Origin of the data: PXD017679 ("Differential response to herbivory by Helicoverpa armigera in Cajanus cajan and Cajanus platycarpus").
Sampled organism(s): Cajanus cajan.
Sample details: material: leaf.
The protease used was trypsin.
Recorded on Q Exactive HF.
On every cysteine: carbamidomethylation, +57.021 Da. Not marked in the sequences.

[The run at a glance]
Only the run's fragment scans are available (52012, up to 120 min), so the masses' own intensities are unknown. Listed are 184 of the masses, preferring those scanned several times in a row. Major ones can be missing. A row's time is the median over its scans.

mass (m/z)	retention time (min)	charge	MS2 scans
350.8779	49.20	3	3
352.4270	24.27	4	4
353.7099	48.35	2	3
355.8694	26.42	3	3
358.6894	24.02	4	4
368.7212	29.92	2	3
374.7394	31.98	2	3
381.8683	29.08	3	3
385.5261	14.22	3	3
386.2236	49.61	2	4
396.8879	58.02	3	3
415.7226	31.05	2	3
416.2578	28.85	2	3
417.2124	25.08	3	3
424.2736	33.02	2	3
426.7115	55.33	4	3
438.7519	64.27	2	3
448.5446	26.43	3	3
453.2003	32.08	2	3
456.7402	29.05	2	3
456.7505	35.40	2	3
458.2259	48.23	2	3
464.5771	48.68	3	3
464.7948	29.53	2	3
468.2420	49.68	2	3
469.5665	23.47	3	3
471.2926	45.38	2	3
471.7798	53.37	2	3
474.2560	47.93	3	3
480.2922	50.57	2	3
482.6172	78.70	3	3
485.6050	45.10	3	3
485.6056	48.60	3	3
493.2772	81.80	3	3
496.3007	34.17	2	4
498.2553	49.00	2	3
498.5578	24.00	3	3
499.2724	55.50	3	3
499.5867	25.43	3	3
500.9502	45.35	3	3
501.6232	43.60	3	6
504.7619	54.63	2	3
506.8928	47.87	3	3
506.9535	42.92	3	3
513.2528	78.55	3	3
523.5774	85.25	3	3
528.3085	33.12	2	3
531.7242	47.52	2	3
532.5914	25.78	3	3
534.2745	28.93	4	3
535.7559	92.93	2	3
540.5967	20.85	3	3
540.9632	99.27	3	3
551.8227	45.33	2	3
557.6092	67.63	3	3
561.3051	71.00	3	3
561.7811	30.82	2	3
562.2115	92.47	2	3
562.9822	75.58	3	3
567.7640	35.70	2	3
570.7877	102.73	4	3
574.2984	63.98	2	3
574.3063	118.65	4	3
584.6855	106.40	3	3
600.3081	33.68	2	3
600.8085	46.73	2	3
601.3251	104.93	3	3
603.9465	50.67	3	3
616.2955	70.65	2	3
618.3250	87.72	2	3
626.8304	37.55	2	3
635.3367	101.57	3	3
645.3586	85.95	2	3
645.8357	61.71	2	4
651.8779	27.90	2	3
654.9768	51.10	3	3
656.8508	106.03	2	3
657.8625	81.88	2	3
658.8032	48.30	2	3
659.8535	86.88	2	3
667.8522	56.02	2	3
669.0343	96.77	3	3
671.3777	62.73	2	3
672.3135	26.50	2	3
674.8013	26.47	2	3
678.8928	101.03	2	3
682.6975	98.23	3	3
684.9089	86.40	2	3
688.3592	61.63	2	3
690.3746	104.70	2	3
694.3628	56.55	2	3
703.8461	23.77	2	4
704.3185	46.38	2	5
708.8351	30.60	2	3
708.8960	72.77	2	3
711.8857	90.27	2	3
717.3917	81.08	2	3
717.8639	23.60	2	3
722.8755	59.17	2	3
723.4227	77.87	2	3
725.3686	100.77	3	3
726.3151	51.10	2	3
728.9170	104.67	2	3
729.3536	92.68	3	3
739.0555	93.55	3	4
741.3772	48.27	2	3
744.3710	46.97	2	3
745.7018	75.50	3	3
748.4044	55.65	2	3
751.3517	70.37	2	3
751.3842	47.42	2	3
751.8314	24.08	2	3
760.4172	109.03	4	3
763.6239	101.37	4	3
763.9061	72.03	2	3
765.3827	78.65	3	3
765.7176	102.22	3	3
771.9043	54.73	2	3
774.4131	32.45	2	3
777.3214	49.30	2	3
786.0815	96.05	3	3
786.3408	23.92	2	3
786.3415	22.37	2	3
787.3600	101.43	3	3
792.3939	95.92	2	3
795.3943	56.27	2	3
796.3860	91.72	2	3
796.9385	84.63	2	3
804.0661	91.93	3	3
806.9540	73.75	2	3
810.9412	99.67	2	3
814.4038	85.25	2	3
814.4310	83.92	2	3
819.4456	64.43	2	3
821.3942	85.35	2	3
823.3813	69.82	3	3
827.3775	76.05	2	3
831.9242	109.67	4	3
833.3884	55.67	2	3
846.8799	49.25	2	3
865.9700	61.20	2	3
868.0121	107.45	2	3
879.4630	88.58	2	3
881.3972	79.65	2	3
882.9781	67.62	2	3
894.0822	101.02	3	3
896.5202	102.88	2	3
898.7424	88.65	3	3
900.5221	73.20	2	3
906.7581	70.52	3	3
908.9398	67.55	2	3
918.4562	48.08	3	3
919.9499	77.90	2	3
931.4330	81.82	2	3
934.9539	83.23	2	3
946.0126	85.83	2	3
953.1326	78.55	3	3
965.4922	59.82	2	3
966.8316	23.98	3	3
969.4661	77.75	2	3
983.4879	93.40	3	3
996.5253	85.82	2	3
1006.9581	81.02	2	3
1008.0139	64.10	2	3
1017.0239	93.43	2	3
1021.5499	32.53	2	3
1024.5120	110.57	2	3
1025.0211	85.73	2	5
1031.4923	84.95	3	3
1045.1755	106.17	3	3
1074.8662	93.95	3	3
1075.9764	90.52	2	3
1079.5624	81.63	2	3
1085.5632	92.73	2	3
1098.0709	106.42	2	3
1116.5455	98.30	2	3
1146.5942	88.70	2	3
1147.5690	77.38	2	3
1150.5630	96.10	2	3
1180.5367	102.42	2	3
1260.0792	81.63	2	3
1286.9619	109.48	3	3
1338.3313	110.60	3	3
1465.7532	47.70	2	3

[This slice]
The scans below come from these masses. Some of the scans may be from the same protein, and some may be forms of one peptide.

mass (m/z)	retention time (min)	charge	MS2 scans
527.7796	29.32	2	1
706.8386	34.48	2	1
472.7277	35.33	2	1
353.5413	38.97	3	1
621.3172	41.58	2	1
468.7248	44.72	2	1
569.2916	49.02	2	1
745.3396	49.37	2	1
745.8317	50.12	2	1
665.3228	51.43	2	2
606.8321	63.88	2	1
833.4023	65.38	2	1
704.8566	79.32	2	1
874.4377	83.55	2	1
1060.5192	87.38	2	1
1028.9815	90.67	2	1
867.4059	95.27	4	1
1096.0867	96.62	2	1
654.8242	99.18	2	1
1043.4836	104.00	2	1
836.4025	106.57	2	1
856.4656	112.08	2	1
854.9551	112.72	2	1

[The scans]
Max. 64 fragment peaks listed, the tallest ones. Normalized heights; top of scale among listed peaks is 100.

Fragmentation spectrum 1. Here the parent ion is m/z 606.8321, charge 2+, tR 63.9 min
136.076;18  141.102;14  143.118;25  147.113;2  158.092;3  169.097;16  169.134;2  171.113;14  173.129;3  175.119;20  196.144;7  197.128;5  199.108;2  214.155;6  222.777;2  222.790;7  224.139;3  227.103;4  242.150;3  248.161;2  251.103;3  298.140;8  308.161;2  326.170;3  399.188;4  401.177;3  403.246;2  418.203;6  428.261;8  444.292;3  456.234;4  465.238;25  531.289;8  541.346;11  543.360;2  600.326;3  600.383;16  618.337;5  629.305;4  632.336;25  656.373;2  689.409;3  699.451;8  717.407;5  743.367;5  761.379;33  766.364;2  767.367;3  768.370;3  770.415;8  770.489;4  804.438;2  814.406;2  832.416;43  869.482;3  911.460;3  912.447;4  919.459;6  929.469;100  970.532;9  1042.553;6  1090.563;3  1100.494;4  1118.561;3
Rank 1: GILPAETLQDR
Confidence: 99%
Peak assignments: 175.119 y1 +R; 418.203 y3 +QD; 531.289 y4 +L; 632.336 y5 +T; 761.379 y6 +E; 832.416 y7 +A; 929.469 y8 +P; 465.238 y8++; 1042.553 y9 +L; 171.113 b2 +GI; 158.092 y1-NH3; 401.177 y3-NH3; 308.161 y5-NH3++; 743.367 y6-H2O; 814.406 y7-H2O; 911.460 y8-H2O; 912.447 y8-NH3; 456.234 y8-H2O++; 143.118 a2; 141.102 PA-CO internal; 169.097 PA internal; 214.155 LQ-CO internal; 242.150 LQ internal; 298.140 PAE internal; 399.188 PAET internal

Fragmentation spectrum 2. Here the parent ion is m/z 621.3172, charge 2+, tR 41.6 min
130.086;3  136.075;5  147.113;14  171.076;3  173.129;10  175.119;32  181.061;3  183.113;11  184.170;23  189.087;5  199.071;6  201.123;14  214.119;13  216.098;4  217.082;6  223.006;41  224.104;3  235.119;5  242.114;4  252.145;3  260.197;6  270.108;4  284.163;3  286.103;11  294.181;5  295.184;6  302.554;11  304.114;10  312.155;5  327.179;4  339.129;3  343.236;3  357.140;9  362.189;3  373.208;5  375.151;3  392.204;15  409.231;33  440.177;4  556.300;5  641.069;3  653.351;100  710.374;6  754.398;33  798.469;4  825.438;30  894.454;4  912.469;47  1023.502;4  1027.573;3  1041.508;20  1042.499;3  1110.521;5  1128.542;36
Rank 1: ISESATPFPHR
Confidence: 99%
Peak assignments: 175.119 y1 +R; 409.231 y3 +PH; 556.300 y4 +F; 653.351 y5 +P; 327.179 y5++; 754.398 y6 +T; 825.438 y7 +A; 912.469 y8 +S; 1041.508 y9 +E; 1128.542 y10 +S; 201.123 b2 +IS; 392.204 y3-NH3; 894.454 y8-H2O; 1023.502 y9-H2O; 183.113 b2-H2O; 312.155 b3-H2O; 173.129 a2; 189.087 SE-CO internal; 199.071 SE-H2O internal; 217.082 SE internal; 235.119 PH internal; 286.103 SES-H2O internal; 304.114 SES internal; 375.151 SESA internal

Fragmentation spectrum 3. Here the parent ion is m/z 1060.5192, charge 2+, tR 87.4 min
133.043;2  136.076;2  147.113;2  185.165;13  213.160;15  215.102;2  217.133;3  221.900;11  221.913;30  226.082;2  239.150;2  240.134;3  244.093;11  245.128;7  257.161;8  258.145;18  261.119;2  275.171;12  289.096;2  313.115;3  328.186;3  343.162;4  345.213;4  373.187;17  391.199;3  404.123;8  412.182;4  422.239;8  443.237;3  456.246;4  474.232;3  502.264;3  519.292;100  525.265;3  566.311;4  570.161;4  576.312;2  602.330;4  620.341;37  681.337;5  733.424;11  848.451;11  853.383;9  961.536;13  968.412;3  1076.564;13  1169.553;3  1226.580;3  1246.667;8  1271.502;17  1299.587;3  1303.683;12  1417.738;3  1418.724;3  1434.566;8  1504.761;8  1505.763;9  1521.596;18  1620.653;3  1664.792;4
Rank 1: IVDQCSNGGLDLDITPFQK
Confidence: 99%
Peak assignments: 147.113 y1 +K; 275.171 y2 +Q; 422.239 y3 +F; 519.292 y4 +P; 620.341 y5 +T; 733.424 y6 +I; 848.451 y7 +D; 961.536 y8 +L; 1076.564 y9 +D; 1246.667 y11 +GL; 1303.683 y12 +G; 1417.738 y13 +N; 1504.761 y14 +S; 1664.792 y15 +C; 213.160 b2 +IV; 328.186 b3 +D; 456.246 b4 +Q; 257.161 y2-H2O; 258.145 y2-NH3; 502.264 y4-NH3; 602.330 y5-H2O; 185.165 a2; 215.102 VD internal; 217.133 PF-CO internal; 244.093 DQ internal; 245.128 PF internal; 289.096 QC internal; 343.162 VDQ internal; 373.187 PFQ internal; 404.123 DQC internal; 474.232 TPFQ internal; 133.043 Imm-C(cam); 1505.763 y14 M+1

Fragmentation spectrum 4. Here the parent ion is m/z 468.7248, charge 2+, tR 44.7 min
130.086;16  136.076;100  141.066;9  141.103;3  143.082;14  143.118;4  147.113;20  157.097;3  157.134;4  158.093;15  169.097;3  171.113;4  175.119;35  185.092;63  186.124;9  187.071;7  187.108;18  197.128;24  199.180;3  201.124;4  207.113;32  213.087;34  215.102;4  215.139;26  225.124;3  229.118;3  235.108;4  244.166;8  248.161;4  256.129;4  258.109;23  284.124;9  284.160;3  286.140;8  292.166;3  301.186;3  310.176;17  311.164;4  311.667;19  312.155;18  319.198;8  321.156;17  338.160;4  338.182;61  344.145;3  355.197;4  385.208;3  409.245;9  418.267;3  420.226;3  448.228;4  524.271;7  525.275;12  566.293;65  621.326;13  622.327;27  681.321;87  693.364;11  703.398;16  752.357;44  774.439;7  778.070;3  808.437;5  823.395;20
Rank 1: [Acetyl]-AAADVEYR
Confidence: 99%
Peak assignments: 175.119 y1 +R; 338.182 y2 +Y; 566.293 y4 +VE; 681.321 y5 +D; 752.357 y6 +A; 823.395 y7 +A; 185.092 b2 +[Acetyl]-AA; 256.129 b3 +A; 158.093 y1-NH3; 321.156 y2-NH3; 157.097 a2; 143.082 AA internal; 187.071 AD internal; 187.108 DV-CO internal; 201.124 VE-CO internal; 215.102 DV internal; 229.118 VE internal; 258.109 AAD internal; 286.140 ADV internal; 344.145 DVE internal; 136.076 Imm-Y
Looks chimeric with: YAGLDVATK [z=2] - 147.113 y1; 235.108 b2; 248.161 y2; 319.198 y3; 418.267 y4; 703.398 y7; 774.439 y8

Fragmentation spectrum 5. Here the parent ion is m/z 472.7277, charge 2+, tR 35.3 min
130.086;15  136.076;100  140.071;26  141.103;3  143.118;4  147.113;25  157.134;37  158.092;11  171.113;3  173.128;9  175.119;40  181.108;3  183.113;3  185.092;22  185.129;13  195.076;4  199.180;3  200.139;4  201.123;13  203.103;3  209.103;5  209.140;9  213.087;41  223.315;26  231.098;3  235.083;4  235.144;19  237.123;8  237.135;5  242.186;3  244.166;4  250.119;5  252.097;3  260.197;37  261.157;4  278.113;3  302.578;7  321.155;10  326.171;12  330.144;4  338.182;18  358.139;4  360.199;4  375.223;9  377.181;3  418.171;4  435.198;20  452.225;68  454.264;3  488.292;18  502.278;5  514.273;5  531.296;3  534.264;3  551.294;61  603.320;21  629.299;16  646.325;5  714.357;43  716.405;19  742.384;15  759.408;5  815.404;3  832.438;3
Rank 1: ETYVNYR
Confidence: 99%
Peak assignments: 175.119 y1 +R; 338.182 y2 +Y; 452.225 y3 +N; 551.294 y4 +V; 714.357 y5 +Y; 815.404 y6 +T; 231.098 b2 +ET; 158.092 y1-NH3; 321.155 y2-NH3; 435.198 y3-NH3; 534.264 y4-NH3; 213.087 b2-H2O; 203.103 a2; 250.119 NY-CO internal; 278.113 NY internal; 377.181 YVN internal; 136.076 Imm-Y

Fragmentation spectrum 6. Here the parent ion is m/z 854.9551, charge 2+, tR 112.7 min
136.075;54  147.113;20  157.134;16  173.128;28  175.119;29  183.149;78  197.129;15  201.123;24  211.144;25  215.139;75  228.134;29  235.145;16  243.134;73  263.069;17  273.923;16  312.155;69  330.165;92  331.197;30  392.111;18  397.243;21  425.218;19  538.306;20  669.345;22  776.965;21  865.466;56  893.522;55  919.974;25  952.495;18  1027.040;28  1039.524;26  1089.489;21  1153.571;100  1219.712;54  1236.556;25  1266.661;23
Rank 1: LESLINSSPVMLFMK
Confidence: 99%
Peak assignments: 147.113 y1 +K; 425.218 y3 +FM; 538.306 y4 +L; 669.345 y5 +M; 865.466 y7 +PV; 952.495 y8 +S; 1039.524 y9 +S; 1153.571 y10 +N; 1266.661 y11 +I; 243.134 b2 +LE; 330.165 b3 +S; 312.155 b3-H2O; 215.139 a2; 173.128 SL-CO internal; 197.129 PV internal; 201.123 SL internal; 228.134 IN internal

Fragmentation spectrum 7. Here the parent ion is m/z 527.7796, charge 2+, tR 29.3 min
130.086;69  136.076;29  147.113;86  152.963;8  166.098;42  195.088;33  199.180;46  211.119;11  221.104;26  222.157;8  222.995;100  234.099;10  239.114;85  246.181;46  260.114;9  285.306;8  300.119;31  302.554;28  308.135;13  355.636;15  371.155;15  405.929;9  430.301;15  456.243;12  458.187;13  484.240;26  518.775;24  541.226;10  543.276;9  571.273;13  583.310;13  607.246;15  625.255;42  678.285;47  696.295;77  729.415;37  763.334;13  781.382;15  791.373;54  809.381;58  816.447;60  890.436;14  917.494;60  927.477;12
Rank 1: HTSPSDALVK
Confidence: 99%
Peak assignments: 147.113 y1 +K; 246.181 y2 +V; 430.301 y4 +AL; 729.415 y7 +PSD; 816.447 y8 +S; 917.494 y9 +T; 239.114 b2 +HT; 625.255 b6; 696.295 b7 +A; 809.381 b8 +L; 130.086 y1-NH3; 221.104 b2-H2O; 308.135 b3-H2O; 607.246 b6-H2O; 678.285 b7-H2O; 791.373 b8-H2O; 890.436 b9-H2O; 211.119 a2; 781.382 a8; 518.775 prec-H2O++; 300.119 PSD internal; 371.155 PSDA internal; 484.240 PSDAL internal; 583.310 PSDALV internal

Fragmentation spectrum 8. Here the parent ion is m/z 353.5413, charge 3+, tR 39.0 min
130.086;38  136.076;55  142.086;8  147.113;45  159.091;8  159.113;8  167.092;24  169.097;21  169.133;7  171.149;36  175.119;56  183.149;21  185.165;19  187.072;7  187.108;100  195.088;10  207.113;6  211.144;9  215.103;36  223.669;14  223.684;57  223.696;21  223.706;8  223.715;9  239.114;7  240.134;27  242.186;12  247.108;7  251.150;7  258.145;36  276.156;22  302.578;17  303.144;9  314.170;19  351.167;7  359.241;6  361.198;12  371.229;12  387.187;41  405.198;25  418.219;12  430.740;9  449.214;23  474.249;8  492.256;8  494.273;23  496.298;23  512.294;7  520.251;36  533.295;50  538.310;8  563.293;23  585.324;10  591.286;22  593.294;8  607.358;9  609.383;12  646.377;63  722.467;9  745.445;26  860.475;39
Rank 1: VVDVLKEEK
Confidence: 99%
Peak assignments: 147.113 y1 +K; 276.156 y2 +E; 405.198 y3 +E; 533.295 y4 +K; 646.377 y5 +L; 745.445 y6 +V; 860.475 y7 +D; 430.740 y7++; 314.170 b3 +VVD; 130.086 y1-NH3; 258.145 y2-H2O; 387.187 y3-H2O; 171.149 a2; 371.229 LKE internal

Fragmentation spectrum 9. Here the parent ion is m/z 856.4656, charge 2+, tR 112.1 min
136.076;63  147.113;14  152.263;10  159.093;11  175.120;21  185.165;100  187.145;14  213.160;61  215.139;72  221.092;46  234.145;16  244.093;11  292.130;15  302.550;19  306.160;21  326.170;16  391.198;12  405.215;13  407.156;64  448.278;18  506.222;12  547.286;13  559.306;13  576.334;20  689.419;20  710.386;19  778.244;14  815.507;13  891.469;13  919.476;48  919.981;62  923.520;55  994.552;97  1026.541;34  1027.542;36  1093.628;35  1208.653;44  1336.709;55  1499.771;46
Rank 1: VIYGADVASFLQTLSK
Confidence: 99%
Peak assignments: 147.113 y1 +K; 234.145 y2 +S; 448.278 y4 +TL; 576.334 y5 +Q; 689.419 y6 +L; 923.520 y8 +SF; 994.552 y9 +A; 1093.628 y10 +V; 1208.653 y11 +D; 1336.709 y13 +GA; 1499.771 y14 +Y; 213.160 b2 +VI; 559.306 y5-NH3; 185.165 a2; 187.145 TL-CO internal; 215.139 TL internal; 221.092 YG internal; 244.093 GAD internal; 292.130 YGA internal; 405.215 IYGA internal; 407.156 YGAD internal; 136.076 Imm-Y

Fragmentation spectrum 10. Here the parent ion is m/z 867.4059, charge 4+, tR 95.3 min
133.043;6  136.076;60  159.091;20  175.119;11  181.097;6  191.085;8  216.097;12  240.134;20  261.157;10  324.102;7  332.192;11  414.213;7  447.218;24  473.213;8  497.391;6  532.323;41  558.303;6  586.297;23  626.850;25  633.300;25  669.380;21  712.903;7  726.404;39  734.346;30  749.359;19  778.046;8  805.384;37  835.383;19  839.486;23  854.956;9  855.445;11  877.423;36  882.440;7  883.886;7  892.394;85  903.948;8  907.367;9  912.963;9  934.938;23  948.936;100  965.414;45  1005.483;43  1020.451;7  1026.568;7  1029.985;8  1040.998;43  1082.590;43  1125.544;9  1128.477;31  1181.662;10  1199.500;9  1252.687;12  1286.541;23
Rank 1: ATYHLYQPEQHNWDLLAVSAYCATWDANK picked at isotope +1
Confidence: 99%
Peak assignments: 261.157 y2 +NK; 332.192 y3 +A; 447.218 y4 +D; 633.300 y5 +W; 734.346 y6 +T; 805.384 y7 +A; 965.414 y8 +C; 1128.477 y9 +Y; 1199.500 y10 +A; 1286.541 y11 +S; 473.213 b4; 586.297 b5 +L; 749.359 b6 +Y; 877.423 b7 +Q; 892.394 b14++; 948.936 b15++ +L; 1005.483 b16++ +L; 1040.998 b17++ +A; 883.886 b14-NH3++; 1125.544 b19-NH3++; 558.303 a5; 324.102 YC internal; 414.213 YHL internal; 133.043 Imm-C(cam); 136.076 Imm-Y; 159.091 Imm-W

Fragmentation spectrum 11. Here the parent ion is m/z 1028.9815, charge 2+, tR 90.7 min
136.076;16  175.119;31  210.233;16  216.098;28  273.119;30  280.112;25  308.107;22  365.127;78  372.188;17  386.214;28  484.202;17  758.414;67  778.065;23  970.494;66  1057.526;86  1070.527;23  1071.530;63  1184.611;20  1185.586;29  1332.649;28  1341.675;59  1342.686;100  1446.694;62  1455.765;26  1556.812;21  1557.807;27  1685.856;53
Rank 1: CFGFVNFQSPDAAAAAVER
Confidence: 99%
Peak assignments: 175.119 y1 +R; 758.414 y8; 970.494 y10 +PD; 1057.526 y11 +S; 1185.586 y12 +Q; 1332.649 y13 +F; 1446.694 y14 +N; 308.107 b2 +CF; 365.127 b3 +G; 280.112 a2
Looks chimeric with: SQGVETLGTIYSSSLFPNR [z=2] - 216.098 b2; 273.119 b3; 372.188 b4; 386.214 y3; 1070.527 y9; 1341.675 y12

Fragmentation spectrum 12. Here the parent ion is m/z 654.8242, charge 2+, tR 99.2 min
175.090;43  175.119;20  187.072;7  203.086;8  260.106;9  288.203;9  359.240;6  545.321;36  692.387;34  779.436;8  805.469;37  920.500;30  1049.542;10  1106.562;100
Rank 1: AMGEDLFWAIR
Confidence: 99%
Peak assignments: 175.119 y1 +R; 288.203 y2 +I; 359.240 y3 +A; 545.321 y4 +W; 692.387 y5 +F; 805.469 y6 +L; 920.500 y7 +D; 1049.542 y8 +E; 1106.562 y9 +G; 203.086 b2 +AM; 260.106 b3 +G; 175.090 a2; 187.072 GE internal

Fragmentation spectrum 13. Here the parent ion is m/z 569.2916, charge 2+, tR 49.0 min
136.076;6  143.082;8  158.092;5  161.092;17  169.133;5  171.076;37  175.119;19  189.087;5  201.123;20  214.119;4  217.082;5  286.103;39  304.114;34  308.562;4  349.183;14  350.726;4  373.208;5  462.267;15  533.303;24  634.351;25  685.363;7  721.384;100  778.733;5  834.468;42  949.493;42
Rank 1: STDLSTALSSR
Confidence: 99%
Peak assignments: 175.119 y1 +R; 349.183 y3 +SS; 462.267 y4 +L; 533.303 y5 +A; 634.351 y6 +T; 721.384 y7 +S; 834.468 y8 +L; 949.493 y9 +D; 189.087 b2 +ST; 304.114 b3 +D; 158.092 y1-NH3; 171.076 b2-H2O; 286.103 b3-H2O; 161.092 a2; 201.123 LS internal; 217.082 TD internal; 373.208 LSTA internal

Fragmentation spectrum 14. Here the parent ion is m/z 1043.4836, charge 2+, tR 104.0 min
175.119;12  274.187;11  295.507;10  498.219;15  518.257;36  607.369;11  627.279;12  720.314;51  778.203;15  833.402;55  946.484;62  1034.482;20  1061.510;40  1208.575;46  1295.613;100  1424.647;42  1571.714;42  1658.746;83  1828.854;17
Rank 1: QEGLSFESFDILSDDEVR
Confidence: 99%
Peak assignments: 175.119 y1 +R; 274.187 y2 +V; 518.257 y4 +DE; 720.314 y6 +SD; 833.402 y7 +L; 946.484 y8 +I; 1061.510 y9 +D; 1208.575 y10 +F; 1295.613 y11 +S; 1424.647 y12 +E; 1571.714 y13 +F; 1658.746 y14 +S; 1828.854 y16 +GL; 498.219 b5-NH3; 1034.482 prec-H2O++

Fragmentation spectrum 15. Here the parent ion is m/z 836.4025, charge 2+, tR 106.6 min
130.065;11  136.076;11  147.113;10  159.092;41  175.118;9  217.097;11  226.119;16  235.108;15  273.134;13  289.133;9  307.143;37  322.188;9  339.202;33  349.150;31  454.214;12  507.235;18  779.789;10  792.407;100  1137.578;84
Rank 1: FSNWPTFPQLFCK
Confidence: 99%
Peak assignments: 147.113 y1 +K; 307.143 y2 +C; 454.214 y3 +F; 792.407 y6 +PQL; 1137.578 y9 +PTF; 235.108 b2 +FS; 349.150 b3 +N; 289.133 y2-H2O; 217.097 b2-H2O; 226.119 PQ internal; 339.202 PQL internal; 159.092 Imm-W

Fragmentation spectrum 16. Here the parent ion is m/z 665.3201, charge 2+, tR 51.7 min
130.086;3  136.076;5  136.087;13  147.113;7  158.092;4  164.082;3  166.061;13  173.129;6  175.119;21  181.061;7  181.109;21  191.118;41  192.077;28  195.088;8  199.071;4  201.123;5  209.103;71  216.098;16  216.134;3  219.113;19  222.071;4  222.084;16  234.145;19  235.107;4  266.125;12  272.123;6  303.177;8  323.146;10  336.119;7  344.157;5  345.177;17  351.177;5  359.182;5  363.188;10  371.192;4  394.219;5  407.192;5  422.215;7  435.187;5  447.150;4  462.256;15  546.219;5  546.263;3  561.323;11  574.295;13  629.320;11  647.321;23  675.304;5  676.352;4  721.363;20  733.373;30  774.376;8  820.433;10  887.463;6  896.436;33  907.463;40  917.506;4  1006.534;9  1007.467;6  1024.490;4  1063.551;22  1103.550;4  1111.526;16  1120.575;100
Rank 1: AFSQYGDVVESK
Confidence: 99%
Peak assignments: 147.113 y1 +K; 234.145 y2 +S; 363.188 y3 +E; 462.256 y4 +V; 561.323 y5 +V; 676.352 y6 +D; 733.373 y7 +G; 896.436 y8 +Y; 1024.490 y9 +Q; 1111.526 y10 +S; 219.113 b2 +AF; 130.086 y1-NH3; 216.134 y2-H2O; 345.177 y3-H2O; 1007.467 y9-NH3; 191.118 a2; 272.123 GDV internal; 336.119 YGD internal; 371.192 GDVV internal; 435.187 YGDV internal; 136.076 Imm-Y
Looks chimeric with: AHGGVSVFGGVGER [z=2] - 175.119 y1; 209.103 b2; 266.125 b3; 323.146 b4; 422.215 b5; 574.295 y6; 721.363 y7; 820.433 y8; 907.463 y9; 1006.534 y10; 1063.551 y11; 1120.575 y12

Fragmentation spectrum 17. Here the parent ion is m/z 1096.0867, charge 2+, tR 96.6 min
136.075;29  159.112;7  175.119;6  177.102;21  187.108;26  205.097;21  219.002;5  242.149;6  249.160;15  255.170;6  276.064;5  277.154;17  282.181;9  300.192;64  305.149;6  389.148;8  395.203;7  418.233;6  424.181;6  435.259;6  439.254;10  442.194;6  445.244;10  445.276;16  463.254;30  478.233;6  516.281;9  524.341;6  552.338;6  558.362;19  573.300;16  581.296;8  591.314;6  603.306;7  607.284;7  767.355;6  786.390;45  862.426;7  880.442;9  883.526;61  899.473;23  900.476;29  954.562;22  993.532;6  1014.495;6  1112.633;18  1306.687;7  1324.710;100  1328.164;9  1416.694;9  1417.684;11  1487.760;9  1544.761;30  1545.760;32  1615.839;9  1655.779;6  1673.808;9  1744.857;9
Rank 1: SVLYIAGYPDGTAPEVLLQGK
Confidence: 99%
Peak assignments: 445.276 y4; 558.362 y5 +L; 883.526 y8 +PEV; 954.562 y9 +A; 1112.633 y11 +GT; 1324.710 y13 +PD; 1487.760 y14 +Y; 1615.839 y16 +AG; 187.108 b2 +SV; 300.192 b3 +L; 463.254 b4 +Y; 282.181 b3-H2O; 445.244 b4-H2O; 159.112 a2; 435.259 a4; 242.149 LQ internal; 249.160 LY-CO internal; 277.154 LY internal; 439.254 PEVL internal; 442.194 PDGTA internal; 552.338 PEVLL internal; 136.075 Imm-Y

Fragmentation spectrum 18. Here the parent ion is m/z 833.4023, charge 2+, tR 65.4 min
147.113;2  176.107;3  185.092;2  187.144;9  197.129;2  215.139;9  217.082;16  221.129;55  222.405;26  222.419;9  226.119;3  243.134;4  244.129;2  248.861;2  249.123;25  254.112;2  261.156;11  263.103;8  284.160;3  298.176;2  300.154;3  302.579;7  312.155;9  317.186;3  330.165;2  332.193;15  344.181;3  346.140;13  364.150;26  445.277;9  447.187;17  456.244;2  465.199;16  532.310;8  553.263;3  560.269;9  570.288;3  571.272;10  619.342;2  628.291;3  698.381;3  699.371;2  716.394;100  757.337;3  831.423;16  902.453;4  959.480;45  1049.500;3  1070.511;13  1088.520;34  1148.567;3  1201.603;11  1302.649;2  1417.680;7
Rank 1: TFDTLEGADPSSLANK
Confidence: 99%
Peak assignments: 147.113 y1 +K; 261.156 y2 +N; 332.193 y3 +A; 445.277 y4 +L; 532.310 y5 +S; 619.342 y6 +S; 716.394 y7 +P; 831.423 y8 +D; 902.453 y9 +A; 959.480 y10 +G; 1088.520 y11 +E; 1201.603 y12 +L; 1302.649 y13 +T; 1417.680 y14 +D; 249.123 b2 +TF; 364.150 b3 +D; 465.199 b4 +T; 244.129 y2-NH3; 698.381 y7-H2O; 699.371 y7-NH3; 1070.511 y11-H2O; 346.140 b3-H2O; 447.187 b4-H2O; 560.269 b5-H2O; 221.129 a2; 185.092 PS internal; 187.144 TL-CO internal; 197.129 TL-H2O internal; 215.139 TL internal; 217.082 DT internal; 243.134 LE internal; 263.103 FD internal; 300.154 LEG internal; 312.155 DTL-H2O internal; 330.165 DTL internal; 344.181 TLE internal; 456.244 PSSLA internal; 570.288 PSSLAN internal

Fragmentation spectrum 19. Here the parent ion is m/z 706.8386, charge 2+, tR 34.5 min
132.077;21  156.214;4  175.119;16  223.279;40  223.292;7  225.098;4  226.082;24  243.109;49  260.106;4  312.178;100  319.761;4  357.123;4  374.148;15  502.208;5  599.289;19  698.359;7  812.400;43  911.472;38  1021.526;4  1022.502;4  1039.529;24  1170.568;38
Rank 1: NQMQVNVTADHR
Confidence: 99%
Peak assignments: 175.119 y1 +R; 312.178 y2 +H; 599.289 y5 +TAD; 698.359 y6 +V; 812.400 y7 +N; 911.472 y8 +V; 1039.529 y9 +Q; 1170.568 y10 +M; 243.109 b2 +NQ; 374.148 b3 +M; 502.208 b4 +Q; 1021.526 y9-H2O; 1022.502 y9-NH3; 225.098 b2-H2O; 226.082 b2-NH3; 357.123 b3-NH3; 260.106 QM internal

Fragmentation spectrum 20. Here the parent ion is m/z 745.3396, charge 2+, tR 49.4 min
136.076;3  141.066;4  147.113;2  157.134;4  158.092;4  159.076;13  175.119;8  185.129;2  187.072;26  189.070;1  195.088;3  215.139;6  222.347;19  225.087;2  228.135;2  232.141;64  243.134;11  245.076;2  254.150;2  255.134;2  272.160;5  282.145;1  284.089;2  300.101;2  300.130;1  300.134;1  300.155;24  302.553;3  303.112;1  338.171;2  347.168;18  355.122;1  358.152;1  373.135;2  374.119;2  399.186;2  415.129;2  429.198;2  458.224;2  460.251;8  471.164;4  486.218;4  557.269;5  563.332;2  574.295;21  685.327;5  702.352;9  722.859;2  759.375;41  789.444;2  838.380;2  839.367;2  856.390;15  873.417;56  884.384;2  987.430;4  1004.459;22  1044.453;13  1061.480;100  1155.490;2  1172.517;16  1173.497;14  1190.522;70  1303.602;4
Rank 1: DAIEGMNGQNLDGR
Confidence: 99%
Peak assignments: 175.119 y1 +R; 232.141 y2 +G; 347.168 y3 +D; 460.251 y4 +L; 574.295 y5 +N; 702.352 y6 +Q; 759.375 y7 +G; 873.417 y8 +N; 1004.459 y9 +M; 1061.480 y10 +G; 1190.522 y11 +E; 1303.602 y12 +I; 187.072 b2 +DA; 300.155 b3 +I; 429.198 b4 +E; 486.218 b5 +G; 158.092 y1-NH3; 557.269 y5-NH3; 685.327 y6-NH3; 856.390 y8-NH3; 987.430 y9-NH3; 1044.453 y10-NH3; 1172.517 y11-H2O; 1173.497 y11-NH3; 282.145 b3-H2O; 159.076 a2; 272.160 a3; 458.224 a5; 157.134 AI-CO internal; 185.129 AI internal; 189.070 GM internal; 215.139 IE-CO internal; 228.135 NL internal; 243.134 IE internal; 300.130 NGQ internal; 303.112 GMN internal

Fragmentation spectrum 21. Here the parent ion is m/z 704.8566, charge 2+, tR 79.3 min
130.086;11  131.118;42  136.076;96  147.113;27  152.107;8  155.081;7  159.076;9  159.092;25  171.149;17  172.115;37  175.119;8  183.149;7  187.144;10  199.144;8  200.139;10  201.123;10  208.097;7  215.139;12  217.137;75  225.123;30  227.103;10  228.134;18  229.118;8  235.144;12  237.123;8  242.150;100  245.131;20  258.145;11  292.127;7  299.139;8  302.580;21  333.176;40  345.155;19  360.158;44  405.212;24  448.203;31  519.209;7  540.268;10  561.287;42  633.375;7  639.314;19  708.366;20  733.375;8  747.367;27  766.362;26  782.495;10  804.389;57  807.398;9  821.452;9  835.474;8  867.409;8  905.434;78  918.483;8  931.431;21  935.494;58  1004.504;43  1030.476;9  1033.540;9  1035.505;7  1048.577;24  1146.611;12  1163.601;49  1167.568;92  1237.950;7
Rank 1: IQYVTGWLDGEK
Confidence: 99%
Peak assignments: 147.113 y1 +K; 333.176 y3 +GE; 448.203 y4 +D; 561.287 y5 +L; 747.367 y6 +W; 804.389 y7 +G; 905.434 y8 +T; 1004.504 y9 +V; 1167.568 y10 +Y; 242.150 b2 +IQ; 405.212 b3 +Y; 130.086 y1-NH3; 258.145 y2-H2O; 639.314 y11-H2O++; 225.123 b2-NH3; 159.076 TG internal; 201.123 VT internal; 229.118 LD internal; 292.127 QY internal; 345.155 TGW internal; 136.076 Imm-Y; 159.092 Imm-W

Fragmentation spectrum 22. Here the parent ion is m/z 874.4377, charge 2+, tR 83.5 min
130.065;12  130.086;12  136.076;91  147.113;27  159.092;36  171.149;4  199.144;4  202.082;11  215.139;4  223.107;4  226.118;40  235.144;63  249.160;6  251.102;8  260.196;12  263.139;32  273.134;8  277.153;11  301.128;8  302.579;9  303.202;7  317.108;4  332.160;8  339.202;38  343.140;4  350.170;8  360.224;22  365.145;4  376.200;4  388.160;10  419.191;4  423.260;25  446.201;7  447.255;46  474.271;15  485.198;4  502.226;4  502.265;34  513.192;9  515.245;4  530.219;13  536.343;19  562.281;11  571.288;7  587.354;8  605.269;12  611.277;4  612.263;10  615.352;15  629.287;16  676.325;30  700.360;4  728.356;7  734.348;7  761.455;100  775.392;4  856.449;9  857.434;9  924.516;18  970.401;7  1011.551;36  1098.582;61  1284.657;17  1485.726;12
Rank 1: VYSNWSSYPQLYIK
Confidence: 99%
Peak assignments: 147.113 y1 +K; 260.196 y2 +I; 423.260 y3 +Y; 536.343 y4 +L; 761.455 y6 +PQ; 924.516 y7 +Y; 1011.551 y8 +S; 1098.582 y9 +S; 1284.657 y10 +W; 1485.726 y12 +SN; 263.139 b2 +VY; 350.170 b3 +S; 130.086 y1-NH3; 332.160 b3-H2O; 446.201 b4-H2O; 970.401 b8-NH3; 235.144 a2; 202.082 SN internal; 223.107 YS-CO internal; 226.118 PQ internal; 249.160 LY-CO internal; 251.102 YS internal; 273.134 NW-CO internal; 277.153 LY internal; 301.128 NW internal; 339.202 PQL internal; 365.145 YSN internal; 388.160 SNW internal; 502.265 YPQL internal; 615.352 PQLYI internal; 136.076 Imm-Y; 159.092 Imm-W

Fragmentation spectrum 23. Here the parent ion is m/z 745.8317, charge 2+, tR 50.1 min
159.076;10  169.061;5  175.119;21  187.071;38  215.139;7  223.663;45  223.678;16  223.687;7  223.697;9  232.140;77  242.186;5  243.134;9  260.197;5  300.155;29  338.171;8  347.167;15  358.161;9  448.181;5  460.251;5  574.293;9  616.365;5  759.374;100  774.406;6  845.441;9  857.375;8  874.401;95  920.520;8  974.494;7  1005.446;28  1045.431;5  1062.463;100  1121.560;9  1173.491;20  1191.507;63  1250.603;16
Against scan 20, the neutral mass is about 0.98 Da heavier. The peaks in common include that scan's b2, b3, y1, y2, y3, y4, y5 and y7. Shifted by that mass: that scan's y8 to 874.401, y9 to 1005.446, y10 to 1062.463, y11 to 1191.507.
Rank 1: DAIEGMN[Deamidated]GQNLDGR
Confidence: 99%
Peak assignments: 175.119 y1 +R; 232.140 y2 +G; 347.167 y3 +D; 460.251 y4 +L; 574.293 y5 +N; 759.374 y7 +GQ; 874.401 y8 +N[Deamidated]; 1005.446 y9 +M; 1062.463 y10 +G; 1191.507 y11 +E; 187.071 b2 +DA; 300.155 b3 +I; 857.375 y8-NH3; 1045.431 y10-NH3; 1173.491 y11-H2O; 169.061 b2-H2O; 159.076 a2; 215.139 IE-CO internal; 243.134 IE internal

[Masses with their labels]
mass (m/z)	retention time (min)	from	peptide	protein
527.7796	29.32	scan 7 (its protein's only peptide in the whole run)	HTSPSDALVK	Coatomer subunit alpha-2 (A0A151SYI2) (rests on one peptide)
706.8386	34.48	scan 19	NQMQVNVTADHR	Dihydrolipoamide acetyltransferase component of pyruvate dehydrogenase complex (A0A151U5Y4)
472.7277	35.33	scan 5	ETYVNYR	Reticuline oxidase-like protein (A0A151S4D7)
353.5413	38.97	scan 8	VVDVLKEEK	Monothiol glutaredoxin-S17 (A0A151UAB6)
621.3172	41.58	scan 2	ISESATPFPHR	Reticuline oxidase-like protein (A0A151S4D7)
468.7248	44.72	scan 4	[Acetyl]-AAADVEYR	Glycine-rich RNA-binding protein 7 (A0A151TGE0)
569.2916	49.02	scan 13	STDLSTALSSR	Monothiol glutaredoxin-S17 (A0A151UAB6)
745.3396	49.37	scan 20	DAIEGMNGQNLDGR	Glycine-rich RNA-binding protein 7 (A0A151TGE0)
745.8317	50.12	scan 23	DAIEGMN[Deamidated]GQNLDGR	Glycine-rich RNA-binding protein 7 (A0A151TGE0)
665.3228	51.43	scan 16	AFSQYGDVVESK	Glycine-rich RNA-binding protein 7 (A0A151TGE0)
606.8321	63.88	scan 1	GILPAETLQDR	Monothiol glutaredoxin-S17 (A0A151UAB6)
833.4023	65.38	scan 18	TFDTLEGADPSSLANK	Monothiol glutaredoxin-S17 (A0A151UAB6)
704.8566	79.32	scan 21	IQYVTGWLDGEK	Reticuline oxidase-like protein (A0A151S4D7)
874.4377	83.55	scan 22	VYSNWSSYPQLYIK	Monothiol glutaredoxin-S17 (A0A151UAB6)
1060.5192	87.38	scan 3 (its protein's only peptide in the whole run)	IVDQCSNGGLDLDITPFQK	Wound-induced protein WIN1 (A0A151TXV3) (rests on one peptide)
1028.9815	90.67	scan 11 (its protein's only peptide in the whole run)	CFGFVNFQSPDAAAAAVER	Polyadenylate-binding protein (A0A151S8F3) (rests on one peptide)
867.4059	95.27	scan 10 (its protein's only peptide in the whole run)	ATYHLYQPEQHNWDLLAVSAYCATWDANK picked at isotope +1	Wound-induced protein WIN1 (A0A151TXV3) (rests on one peptide)
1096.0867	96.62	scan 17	SVLYIAGYPDGTAPEVLLQGK	Reticuline oxidase-like protein (A0A151S4D7)
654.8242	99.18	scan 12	AMGEDLFWAIR	Reticuline oxidase-like protein (A0A151S4D7)
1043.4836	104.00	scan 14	QEGLSFESFDILSDDEVR	Monothiol glutaredoxin-S17 (A0A151UAB6)
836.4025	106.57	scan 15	FSNWPTFPQLFCK	Monothiol glutaredoxin-S17 (A0A151UAB6)
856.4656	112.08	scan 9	VIYGADVASFLQTLSK	Dihydrolipoamide acetyltransferase component of pyruvate dehydrogenase complex (A0A151U5Y4)
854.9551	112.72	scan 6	LESLINSSPVMLFMK	Monothiol glutaredoxin-S17 (A0A151UAB6)

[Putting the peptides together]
- Scans 1, 6, 8, 13, 14, 15, 18 and 22: 8 peptides of Monothiol glutaredoxin-S17 (KK1_020497, A0A151UAB6). These scans cover residues 86-101, 187-195, 216-228, 277-302, 344-357, 384-394 and 429-446 of its 489 residues.
- Scans 2, 5, 12, 17 and 21: 5 peptides of Reticuline oxidase-like protein (KK1_028587, A0A151S4D7). These scans cover residues 220-230, 345-365, 415-425, 432-443 and 469-475 of its 535 residues.
- Scans 3 and 10: 2 peptides of Wound-induced protein WIN1 (KK1_011067, A0A151TXV3). These scans cover residues 28-56 and 100-118 of its 142 residues.
- Scans 4, 16, 20 and 23: 3 peptides of Glycine-rich RNA-binding protein 7 (KK1_012367, A0A151TGE0). These scans cover residues 2-9, 27-38 and 64-77 of its 118 residues.
- Scans 9 and 19: 2 peptides of Dihydrolipoamide acetyltransferase component of pyruvate dehydrogenase complex (KK1_007427, A0A151U5Y4). These scans cover residues 374-401 of its 411 residues.